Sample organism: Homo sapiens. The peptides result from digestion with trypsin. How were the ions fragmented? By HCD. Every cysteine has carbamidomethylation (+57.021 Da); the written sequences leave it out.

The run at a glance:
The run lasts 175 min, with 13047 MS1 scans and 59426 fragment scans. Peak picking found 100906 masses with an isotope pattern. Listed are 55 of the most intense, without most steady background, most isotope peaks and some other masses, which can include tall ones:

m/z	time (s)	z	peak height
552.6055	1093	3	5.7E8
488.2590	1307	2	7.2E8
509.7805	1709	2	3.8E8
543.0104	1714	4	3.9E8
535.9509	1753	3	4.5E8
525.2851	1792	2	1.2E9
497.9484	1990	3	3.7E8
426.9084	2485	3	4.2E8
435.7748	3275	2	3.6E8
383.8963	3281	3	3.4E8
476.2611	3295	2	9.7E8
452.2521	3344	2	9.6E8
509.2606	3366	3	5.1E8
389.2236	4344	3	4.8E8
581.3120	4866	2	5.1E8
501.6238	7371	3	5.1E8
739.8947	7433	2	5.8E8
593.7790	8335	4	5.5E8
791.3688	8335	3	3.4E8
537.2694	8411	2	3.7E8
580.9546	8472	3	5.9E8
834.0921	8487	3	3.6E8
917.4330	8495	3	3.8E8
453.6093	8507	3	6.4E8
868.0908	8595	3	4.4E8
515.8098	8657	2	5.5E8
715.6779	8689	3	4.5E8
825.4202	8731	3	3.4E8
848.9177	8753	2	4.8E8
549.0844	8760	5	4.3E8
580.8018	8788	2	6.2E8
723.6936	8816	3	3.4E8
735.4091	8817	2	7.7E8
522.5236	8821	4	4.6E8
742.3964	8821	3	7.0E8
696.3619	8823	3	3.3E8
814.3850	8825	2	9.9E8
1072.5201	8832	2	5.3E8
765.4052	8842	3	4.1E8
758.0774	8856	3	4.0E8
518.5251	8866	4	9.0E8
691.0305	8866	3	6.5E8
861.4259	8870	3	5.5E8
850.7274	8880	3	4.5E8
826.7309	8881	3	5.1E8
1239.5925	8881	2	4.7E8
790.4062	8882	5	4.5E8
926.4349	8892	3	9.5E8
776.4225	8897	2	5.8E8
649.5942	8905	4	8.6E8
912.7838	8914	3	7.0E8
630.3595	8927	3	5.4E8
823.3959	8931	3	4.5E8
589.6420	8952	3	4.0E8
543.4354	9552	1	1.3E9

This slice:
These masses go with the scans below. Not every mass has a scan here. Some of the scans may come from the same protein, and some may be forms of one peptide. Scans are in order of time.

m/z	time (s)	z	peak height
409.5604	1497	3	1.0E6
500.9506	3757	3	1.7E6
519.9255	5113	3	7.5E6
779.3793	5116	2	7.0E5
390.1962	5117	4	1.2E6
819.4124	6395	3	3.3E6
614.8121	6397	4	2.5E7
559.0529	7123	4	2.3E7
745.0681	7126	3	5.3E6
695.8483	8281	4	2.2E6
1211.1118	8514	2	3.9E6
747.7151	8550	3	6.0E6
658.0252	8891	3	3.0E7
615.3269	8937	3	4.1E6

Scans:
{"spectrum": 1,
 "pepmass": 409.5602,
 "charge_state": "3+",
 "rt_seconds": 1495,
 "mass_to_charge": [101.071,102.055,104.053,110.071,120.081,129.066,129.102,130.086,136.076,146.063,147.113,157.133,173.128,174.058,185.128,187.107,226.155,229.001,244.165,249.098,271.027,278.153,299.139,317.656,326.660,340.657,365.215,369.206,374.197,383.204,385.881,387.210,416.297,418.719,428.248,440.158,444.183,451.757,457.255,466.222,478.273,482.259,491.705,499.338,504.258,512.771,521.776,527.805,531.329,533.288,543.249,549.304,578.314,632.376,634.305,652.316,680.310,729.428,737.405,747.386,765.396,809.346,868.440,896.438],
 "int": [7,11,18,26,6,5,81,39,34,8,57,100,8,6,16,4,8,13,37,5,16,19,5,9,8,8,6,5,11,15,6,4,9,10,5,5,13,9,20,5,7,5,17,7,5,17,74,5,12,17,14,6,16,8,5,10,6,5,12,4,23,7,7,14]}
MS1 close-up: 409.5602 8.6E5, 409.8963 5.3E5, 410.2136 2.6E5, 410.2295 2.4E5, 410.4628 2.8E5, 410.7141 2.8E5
Assigned peaks: a2 = 157.133; y1-18 = 129.102; y9^2+ = 521.776; y1 = 147.113; y1-17 = 130.086; imm(H) = 110.071; y8^2+ = 457.255; y2 = 278.153; imm(M) = 104.053; y9-18^2+ = 512.771; y10^2+ = 578.314; b2 = 185.128; imm(E) = 102.055; b8^2+ = 418.719; y4 = 478.273; y10^3+ = 385.881; y5 = 549.304
Top hit: AIEARHASLMK (near certain, 99%)
From: Spectrin alpha chain, non-erythrocytic 1 (SPTAN1, Q13813)

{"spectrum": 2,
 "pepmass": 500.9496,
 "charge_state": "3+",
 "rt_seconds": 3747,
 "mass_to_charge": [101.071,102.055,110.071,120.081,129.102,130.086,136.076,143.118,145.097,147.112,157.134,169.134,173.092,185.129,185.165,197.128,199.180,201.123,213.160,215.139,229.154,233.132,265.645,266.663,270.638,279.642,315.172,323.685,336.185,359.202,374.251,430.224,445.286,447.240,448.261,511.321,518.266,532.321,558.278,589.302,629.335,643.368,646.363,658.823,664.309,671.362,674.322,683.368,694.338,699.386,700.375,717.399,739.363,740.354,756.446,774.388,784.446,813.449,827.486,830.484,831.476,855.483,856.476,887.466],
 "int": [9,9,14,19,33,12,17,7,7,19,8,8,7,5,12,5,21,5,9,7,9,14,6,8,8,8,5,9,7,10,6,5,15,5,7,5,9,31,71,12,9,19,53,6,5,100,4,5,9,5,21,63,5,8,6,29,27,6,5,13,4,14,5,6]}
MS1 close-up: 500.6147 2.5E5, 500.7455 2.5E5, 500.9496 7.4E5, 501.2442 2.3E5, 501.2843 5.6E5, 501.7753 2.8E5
Assigned peaks: b5 = 671.362; b4 = 558.278; y7 = 717.399; y6 = 646.363; y1-18 = 129.102; y5 = 532.321; b6 = 784.446; y7-17 = 700.375; a5 = 643.368; y1 = 147.112; y4 = 445.286; b7 = 855.483; y8 = 830.484; y1-17 = 130.086; y7^2+ = 359.202; imm(Q) = 101.071; y6^2+ = 323.685; y6-17 = 629.335; b4^2+ = 279.642; y5^2+ = 266.663; b4-18^2+ = 270.638; int(LA-28) = 157.134; b5^2+ = 336.185; y8-17 = 813.449; a6 = 756.446; y3 = 374.251; y6-17^2+ = 315.172; b3 = 430.224; int(LA) = 185.129; y7-18 = 699.386; a7 = 827.486
Top hit: RWSQLLANSAARK (near certain, 99%)
From: Spectrin alpha chain, non-erythrocytic 1 (SPTAN1, Q13813)

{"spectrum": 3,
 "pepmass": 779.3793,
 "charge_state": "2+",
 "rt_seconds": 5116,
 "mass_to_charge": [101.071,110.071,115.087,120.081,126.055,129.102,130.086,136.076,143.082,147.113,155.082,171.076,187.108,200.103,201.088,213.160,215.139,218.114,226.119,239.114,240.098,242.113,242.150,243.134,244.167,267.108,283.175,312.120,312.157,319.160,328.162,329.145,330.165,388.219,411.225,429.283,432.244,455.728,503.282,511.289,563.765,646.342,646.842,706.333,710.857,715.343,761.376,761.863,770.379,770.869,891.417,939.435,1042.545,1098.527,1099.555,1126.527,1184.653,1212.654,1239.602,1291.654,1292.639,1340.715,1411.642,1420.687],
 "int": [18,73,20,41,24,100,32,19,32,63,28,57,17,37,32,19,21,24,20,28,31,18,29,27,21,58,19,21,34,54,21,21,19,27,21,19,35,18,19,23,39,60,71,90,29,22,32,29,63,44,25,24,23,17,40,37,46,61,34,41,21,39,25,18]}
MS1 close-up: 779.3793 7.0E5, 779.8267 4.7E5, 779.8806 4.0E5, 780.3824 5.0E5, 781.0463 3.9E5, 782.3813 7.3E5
Assigned peaks: y1-18 = 129.102; b13^2+ = 706.333; imm(H) = 110.071; y12^2+ isotope = 646.842; precursor-18^2+ = 770.379; y1 = 147.113; y12^2+ = 646.342; b2 = 267.108; y3 = 319.160; precursor-17^2+ = 770.869; imm(F) = 120.081; y12 = 1291.654; b10^2+ = 563.765; b10 = 1126.527; y4 = 432.244; b11 = 1239.602; int(AA) = 143.082; y1-17 = 130.086; y13^2+ = 710.857; int(ALG) = 242.150; a2 = 239.114; b13 = 1411.642; int(AA-28) = 115.087; y5 = 503.282; y13 = 1420.687; a10 = 1098.527
Top hit: HEGFERDLAALGDK (very likely, 90%)
From: Spectrin alpha chain, non-erythrocytic 1 (SPTAN1, Q13813)

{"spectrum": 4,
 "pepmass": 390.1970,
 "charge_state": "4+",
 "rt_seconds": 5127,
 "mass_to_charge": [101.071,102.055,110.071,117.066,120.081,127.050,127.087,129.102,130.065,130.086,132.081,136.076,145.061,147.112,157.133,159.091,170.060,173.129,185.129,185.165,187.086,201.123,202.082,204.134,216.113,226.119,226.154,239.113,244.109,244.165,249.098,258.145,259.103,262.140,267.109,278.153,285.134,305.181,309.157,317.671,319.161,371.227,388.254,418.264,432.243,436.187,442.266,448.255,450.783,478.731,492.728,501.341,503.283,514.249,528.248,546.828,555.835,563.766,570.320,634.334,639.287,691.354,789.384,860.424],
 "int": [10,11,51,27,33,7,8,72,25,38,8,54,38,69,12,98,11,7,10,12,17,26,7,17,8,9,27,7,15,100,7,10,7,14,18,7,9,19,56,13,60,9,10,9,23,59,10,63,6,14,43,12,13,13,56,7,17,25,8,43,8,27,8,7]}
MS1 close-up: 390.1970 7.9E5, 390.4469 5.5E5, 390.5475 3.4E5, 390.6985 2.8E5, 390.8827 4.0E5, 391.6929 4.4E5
The same neutral mass as scan 3, in a different charge state and at about the same time. Recurring here: scan 3's b2, b10^2+, y1, y3, y4 and y5.
Assigned peaks: y1-18 = 129.102; y1 = 147.112; y3 = 319.161; b7^2+ = 436.187; b9^2+ = 528.248; imm(H) = 110.071; b8^2+ = 492.728; y1-17 = 130.086; imm(F) = 120.081; b10^2+ = 563.766; y4 = 432.243; b2 = 267.109; y2 = 262.140; y5 = 503.283; imm(E) = 102.055; b2-18 = 249.098; a2 = 239.113
Top hit: HEGFERDLAALGDK (near certain, 99%)
From: Spectrin alpha chain, non-erythrocytic 1 (SPTAN1, Q13813)

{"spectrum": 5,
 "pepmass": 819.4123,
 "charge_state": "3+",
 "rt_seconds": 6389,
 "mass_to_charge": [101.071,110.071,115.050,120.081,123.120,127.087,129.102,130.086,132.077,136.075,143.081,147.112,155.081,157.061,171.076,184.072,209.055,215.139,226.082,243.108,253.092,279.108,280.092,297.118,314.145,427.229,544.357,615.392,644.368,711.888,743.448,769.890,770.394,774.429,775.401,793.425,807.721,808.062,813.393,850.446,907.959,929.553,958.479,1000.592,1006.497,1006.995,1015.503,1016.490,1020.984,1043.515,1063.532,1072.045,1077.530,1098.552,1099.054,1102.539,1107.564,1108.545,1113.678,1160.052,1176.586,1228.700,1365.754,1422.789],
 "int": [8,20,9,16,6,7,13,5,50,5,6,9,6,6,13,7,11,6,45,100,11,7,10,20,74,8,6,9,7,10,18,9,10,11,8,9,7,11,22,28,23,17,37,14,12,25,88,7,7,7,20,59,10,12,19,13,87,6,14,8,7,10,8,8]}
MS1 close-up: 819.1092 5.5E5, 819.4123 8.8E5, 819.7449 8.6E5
Assigned peaks: b2 = 243.108; y18^2+ = 1015.503; y20^2+ = 1107.564; b3 = 314.145; y19^2+ = 1072.045; b2-17 = 226.082; y17^2+ = 958.479; y15^2+ = 850.446; y18-17^2+ = 1006.995; y16^2+ = 907.959; imm(H) = 110.071; y19-17^2+ = 1063.532; b3-17 = 297.118; y20-17^2+ = 1099.054; y6 = 743.448; y8 = 929.553; y9 = 1000.592; y10 = 1113.678; y1-18 = 129.102; y20-18^2+ = 1098.552; y18-18^2+ = 1006.497; int(HD) = 253.092; y11 = 1228.700; y13^2+ = 711.888; y1 = 147.112; y5 = 615.392; y14^2+ = 793.425; y13 = 1422.789; imm(Q) = 101.071; y12 = 1365.754; b4 = 427.229; y4 = 544.357; imm(Y) = 136.075; y1-17 = 130.086
Top hit: NQALNTDNYGHDLASVQALQRK (near certain, 99%)
From: Spectrin alpha chain, non-erythrocytic 1 (SPTAN1, Q13813)

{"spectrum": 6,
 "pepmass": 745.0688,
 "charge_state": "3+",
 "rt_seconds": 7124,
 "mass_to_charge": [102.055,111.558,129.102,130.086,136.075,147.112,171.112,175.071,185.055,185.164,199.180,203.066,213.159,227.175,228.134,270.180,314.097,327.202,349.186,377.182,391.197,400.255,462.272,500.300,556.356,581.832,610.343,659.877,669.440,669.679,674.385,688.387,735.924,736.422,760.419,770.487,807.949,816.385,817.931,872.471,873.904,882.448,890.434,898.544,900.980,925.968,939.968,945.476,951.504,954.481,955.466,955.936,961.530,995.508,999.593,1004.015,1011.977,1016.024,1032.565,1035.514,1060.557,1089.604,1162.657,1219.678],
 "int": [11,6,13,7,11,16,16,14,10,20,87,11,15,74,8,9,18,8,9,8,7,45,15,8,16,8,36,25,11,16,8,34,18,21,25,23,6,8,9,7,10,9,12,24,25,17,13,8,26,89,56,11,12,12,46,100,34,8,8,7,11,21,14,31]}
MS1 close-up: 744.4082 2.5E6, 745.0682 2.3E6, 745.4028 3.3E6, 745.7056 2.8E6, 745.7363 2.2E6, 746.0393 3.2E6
Assigned peaks: y18^2+ = 1004.015; y17^2+ = 954.481; a2 = 199.180; b2 = 227.175; y13^2+ = 760.419; y16^2+ = 925.968; y18^3+ = 669.679; y1 = 147.112; y1-18 = 129.102; y18-17^2+ = 995.508; y19^2+ = 1060.557; imm(Y) = 136.075; imm(E) = 102.055; y14^2+ = 817.931; int(LVG) = 270.180; y15^2+ = 882.448; y17-18^2+ = 945.476; y1-17 = 130.086
Top hit: LLVGSEDYGRDLTGVQNLRK (very likely, 90%)
From: Spectrin alpha chain, non-erythrocytic 1 (SPTAN1, Q13813)

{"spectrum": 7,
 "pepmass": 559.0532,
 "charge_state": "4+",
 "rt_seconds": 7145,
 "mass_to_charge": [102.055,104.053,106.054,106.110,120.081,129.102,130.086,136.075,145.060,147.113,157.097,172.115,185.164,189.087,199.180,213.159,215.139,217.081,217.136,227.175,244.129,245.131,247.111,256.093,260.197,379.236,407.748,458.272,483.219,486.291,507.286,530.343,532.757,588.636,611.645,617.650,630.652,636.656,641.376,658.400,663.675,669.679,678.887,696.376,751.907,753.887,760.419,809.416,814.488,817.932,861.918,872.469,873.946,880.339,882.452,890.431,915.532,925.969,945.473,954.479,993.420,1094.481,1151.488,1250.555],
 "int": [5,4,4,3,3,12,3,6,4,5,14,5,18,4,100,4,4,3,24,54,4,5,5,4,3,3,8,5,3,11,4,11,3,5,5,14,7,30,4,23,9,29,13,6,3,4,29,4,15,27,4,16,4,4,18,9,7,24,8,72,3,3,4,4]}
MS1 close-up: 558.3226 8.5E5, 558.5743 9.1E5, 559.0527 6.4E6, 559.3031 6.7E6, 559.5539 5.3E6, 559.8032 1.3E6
The same neutral mass as scan 6, at another charge and at about the same time. Shared peaks include scan 6's b2, y1, y13^2+, y14^2+, y15^2+, y16^2+, y17^2+ and y18^3+.
Assigned peaks: a2 = 199.180; y17^2+ = 954.479; b2 = 227.175; y17^3+ = 636.656; y13^2+ = 760.419; y18^3+ = 669.679; y14^2+ = 817.932; y16^2+ = 925.969; y5 = 658.400; int(LV-28) = 185.164; y15^2+ = 882.452; y7 = 814.488; int(VG) = 157.097; y16^3+ = 617.650; y12^2+ = 678.887; y1-18 = 129.102; y4 = 530.343; y17-18^2+ = 945.473; y7^2+ = 407.748; y8 = 915.532; imm(Y) = 136.075; y1 = 147.113; imm(E) = 102.055; y8^2+ = 458.272; y15^3+ = 588.636; int(GS) = 145.060; y14-17^2+ = 809.416; y15-17^2+ = 873.946; int(LT) = 215.139; int(LV) = 213.159; int(VGS) = 244.129; y5-17 = 641.376; y13^3+ = 507.286; int(SE-28) = 189.087; y13-17^2+ = 751.907; y1-17 = 130.086; y6^2+ = 379.236; int(SE) = 217.081
Top hit: LLVGSEDYGRDLTGVQNLRK (near certain, 99%)
From: Spectrin alpha chain, non-erythrocytic 1 (SPTAN1, Q13813)

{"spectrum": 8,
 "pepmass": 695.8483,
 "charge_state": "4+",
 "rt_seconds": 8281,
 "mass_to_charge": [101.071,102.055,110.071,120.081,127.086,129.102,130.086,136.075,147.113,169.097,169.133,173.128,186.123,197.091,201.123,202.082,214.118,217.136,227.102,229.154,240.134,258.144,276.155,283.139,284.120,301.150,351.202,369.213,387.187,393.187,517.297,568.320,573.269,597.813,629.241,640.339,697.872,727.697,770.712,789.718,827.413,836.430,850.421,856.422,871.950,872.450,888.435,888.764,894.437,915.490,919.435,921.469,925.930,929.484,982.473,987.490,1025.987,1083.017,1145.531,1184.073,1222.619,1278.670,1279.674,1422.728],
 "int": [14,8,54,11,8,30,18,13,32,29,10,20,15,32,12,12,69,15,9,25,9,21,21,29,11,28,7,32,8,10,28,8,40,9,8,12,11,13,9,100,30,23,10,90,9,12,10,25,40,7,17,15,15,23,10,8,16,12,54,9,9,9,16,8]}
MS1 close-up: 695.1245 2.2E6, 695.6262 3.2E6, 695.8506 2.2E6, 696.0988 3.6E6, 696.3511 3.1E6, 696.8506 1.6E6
Assigned peaks: y21^3+ = 789.718; y23^3+ = 856.422; b2 = 214.118; imm(H) = 110.071; y10 = 1145.531; y24^3+ = 894.437; y10^2+ = 573.269; y1 = 147.113; b2-17 = 197.091; y1-18 = 129.102; y22^3+ = 827.413; b3-18 = 283.139; b3 = 301.150; y4 = 517.297; y2-18 = 258.144; y2 = 276.155; int(SL-28) = 173.128; y1-17 = 130.086; y8 = 919.435; a2 = 186.123; imm(Q) = 101.071; y19^3+ = 727.697; int(SL) = 201.123; int(NS) = 202.082; b3-17 = 284.120; b13-17^2+ = 697.872; y21^2+ = 1184.073; int(PE) = 227.102; y20^3+ = 770.712; imm(E) = 102.055; int(PESAED) = 629.241; y3-17 = 387.187
Top hit: VNSLGETAERLIQSHPESAEDLQEK (very likely, 90%)
From: Spectrin alpha chain, non-erythrocytic 1 (SPTAN1, Q13813)

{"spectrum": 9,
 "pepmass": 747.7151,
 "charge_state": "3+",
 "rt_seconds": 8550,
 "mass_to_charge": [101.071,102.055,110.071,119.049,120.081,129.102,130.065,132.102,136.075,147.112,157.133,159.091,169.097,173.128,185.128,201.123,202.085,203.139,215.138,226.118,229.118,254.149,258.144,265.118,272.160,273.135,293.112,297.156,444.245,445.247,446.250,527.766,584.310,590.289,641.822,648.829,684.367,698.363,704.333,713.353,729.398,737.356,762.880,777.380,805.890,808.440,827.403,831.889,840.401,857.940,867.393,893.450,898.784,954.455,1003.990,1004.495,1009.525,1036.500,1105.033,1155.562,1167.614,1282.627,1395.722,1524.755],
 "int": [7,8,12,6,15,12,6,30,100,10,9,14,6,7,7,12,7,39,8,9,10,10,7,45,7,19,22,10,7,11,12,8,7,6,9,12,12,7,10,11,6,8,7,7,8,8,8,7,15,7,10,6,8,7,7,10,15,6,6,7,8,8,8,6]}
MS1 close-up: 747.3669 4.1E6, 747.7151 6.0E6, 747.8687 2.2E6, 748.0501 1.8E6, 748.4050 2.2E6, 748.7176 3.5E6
Assigned peaks: y2 = 203.139; y1 = 132.102; a2 = 201.123; b2 = 229.118; b12^2+ = 641.822; b15^2+ = 827.403; b12 = 1282.627; b13 = 1395.722; imm(E) = 102.055; imm(Q) = 101.071; b18-18^2+ = 954.455; b13^2+ = 698.363; y2-18 = 185.128; b14^2+ = 762.880; b14 = 1524.755
Top hit: LDPAQSASRENLLEEQGSIAL (very likely, 90%)
From: Spectrin alpha chain, non-erythrocytic 1 (SPTAN1, Q13813)

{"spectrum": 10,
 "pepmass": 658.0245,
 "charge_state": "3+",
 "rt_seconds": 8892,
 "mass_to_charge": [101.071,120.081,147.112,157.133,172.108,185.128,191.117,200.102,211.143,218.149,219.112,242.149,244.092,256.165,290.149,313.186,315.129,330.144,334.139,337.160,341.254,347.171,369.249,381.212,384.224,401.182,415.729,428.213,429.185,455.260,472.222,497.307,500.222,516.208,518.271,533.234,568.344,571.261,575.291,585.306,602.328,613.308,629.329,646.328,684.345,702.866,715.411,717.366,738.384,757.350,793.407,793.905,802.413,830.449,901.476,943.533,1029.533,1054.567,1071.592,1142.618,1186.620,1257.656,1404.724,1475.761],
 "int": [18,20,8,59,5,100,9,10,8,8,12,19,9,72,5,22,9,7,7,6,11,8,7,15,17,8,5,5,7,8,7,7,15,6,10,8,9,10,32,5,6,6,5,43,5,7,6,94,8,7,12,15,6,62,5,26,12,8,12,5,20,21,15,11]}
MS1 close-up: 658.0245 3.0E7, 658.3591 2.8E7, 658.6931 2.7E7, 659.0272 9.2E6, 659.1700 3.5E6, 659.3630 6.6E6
Assigned peaks: b2 = 185.128; y7 = 717.366; b3 = 256.165; y8 = 830.449; a2 = 157.133; y6 = 646.328; y5 = 575.291; y9 = 943.533; int(ALQ) = 313.186; y12 = 1257.656; imm(F) = 120.081; y11 = 1186.620; int(LQ) = 242.149; imm(Q) = 101.071; int(AALQ) = 384.224; y15-17^2+ = 793.905; y3 = 381.212; y13 = 1404.724; y15-18^2+ = 793.407; y10 = 1071.592; int(AF) = 219.112; b10 = 1029.533; y14 = 1475.761; a4 = 341.254; y4 = 518.271; int(QA) = 200.102; int(DQ) = 244.092; int(ADQ) = 315.129; int(AF-28) = 191.117; b6 = 568.344; y10-17 = 1054.567; int(QAF) = 347.171; y14^2+ = 738.384; y1 = 147.112; y2 = 218.149; y13^2+ = 702.866; b4 = 369.249; int(FAD) = 334.139; int(AGHY) = 429.185; b5 = 497.307; b7 = 715.411; int(AAGH) = 337.160; y15^2+ = 802.413; int(AFA) = 290.149; b9 = 901.476; int(ADQL) = 428.213; y12^2+ = 629.329; y8^2+ = 415.729; int(QA-28) = 172.108; b11 = 1142.618
Top hit: IAALQAFADQLIAAGHYAK (near certain, 99%)
From: Spectrin alpha chain, non-erythrocytic 1 (SPTAN1, Q13813)

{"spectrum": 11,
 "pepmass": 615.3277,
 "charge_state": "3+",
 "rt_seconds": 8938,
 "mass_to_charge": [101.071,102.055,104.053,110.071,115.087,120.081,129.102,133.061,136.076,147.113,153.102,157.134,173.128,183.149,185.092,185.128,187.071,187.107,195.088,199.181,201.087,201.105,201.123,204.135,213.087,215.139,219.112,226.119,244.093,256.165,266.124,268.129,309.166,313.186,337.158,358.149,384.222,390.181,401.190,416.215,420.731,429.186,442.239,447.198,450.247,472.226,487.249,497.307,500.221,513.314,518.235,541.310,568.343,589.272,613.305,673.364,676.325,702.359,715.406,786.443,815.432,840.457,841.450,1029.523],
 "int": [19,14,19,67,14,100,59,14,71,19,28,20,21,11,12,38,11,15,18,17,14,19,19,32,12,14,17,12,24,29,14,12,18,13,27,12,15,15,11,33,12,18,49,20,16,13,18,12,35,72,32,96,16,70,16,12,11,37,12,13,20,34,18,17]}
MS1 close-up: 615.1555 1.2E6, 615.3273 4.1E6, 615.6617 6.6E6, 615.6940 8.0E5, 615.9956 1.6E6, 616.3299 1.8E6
Against scan 10, this peptide measures about 128.09 Da lighter. Recurring here: that scan's b2, b3, b5, b6, b7 and b10. Shifted by that mass: scan 10's y4 to 390.181 (y3 here), y5 to 447.198 (y4 here), y6 to 518.235 (y5 here), y7 to 589.272 (y6 here), y8 to 702.359 (y7 here).
Assigned peaks: imm(F) = 120.081; imm(Y) = 136.076; y6 = 589.272; imm(H) = 110.071; b2 = 185.128; y7 = 702.359; y5 = 518.235; b3 = 256.165; y4 = 447.198; a2 = 157.134; y8 = 815.432; imm(Q) = 101.071; y4-18 = 429.186; b10 = 1029.523; b6 = 568.343; y3 = 390.181; int(AALQ) = 384.222; int(AGH) = 266.124; b8 = 786.443; int(ALQ) = 313.186; b5 = 497.307; b7 = 715.406; int(GHY) = 358.149
Top hit: IAALQAFADQLIAAGHYA (near certain, 99%)
From: Spectrin alpha chain, non-erythrocytic 1 (SPTAN1, Q13813)

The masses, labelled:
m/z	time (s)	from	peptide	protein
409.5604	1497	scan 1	AIEARHASLMK	SPTAN1
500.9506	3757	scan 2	RWSQLLANSAARK	SPTAN1
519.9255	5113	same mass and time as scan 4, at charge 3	HEGFERDLAALGDK	SPTAN1
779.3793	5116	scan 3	HEGFERDLAALGDK	SPTAN1
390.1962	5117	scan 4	HEGFERDLAALGDK	SPTAN1
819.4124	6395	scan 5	NQALNTDNYGHDLASVQALQRK	SPTAN1
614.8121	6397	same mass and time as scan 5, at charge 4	NQALNTDNYGHDLASVQALQRK	SPTAN1
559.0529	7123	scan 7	LLVGSEDYGRDLTGVQNLRK	SPTAN1
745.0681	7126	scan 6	LLVGSEDYGRDLTGVQNLRK	SPTAN1
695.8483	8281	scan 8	VNSLGETAERLIQSHPESAEDLQEK	SPTAN1
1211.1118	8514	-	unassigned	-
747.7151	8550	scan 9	LDPAQSASRENLLEEQGSIAL	SPTAN1
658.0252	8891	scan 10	IAALQAFADQLIAAGHYAK	SPTAN1
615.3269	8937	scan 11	IAALQAFADQLIAAGHYA	SPTAN1

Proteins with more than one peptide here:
- Scans 1, 2, 3, 4, 5, 6, 7, 8, 9, 10 and 11: 9 peptides of Spectrin alpha chain, non-erythrocytic 1 (SPTAN1, Q13813). These scans cover residues 1024-1044, 1253-1313, 1501-1519, 1785-1804 and 2053-2076 of its 2472 residues.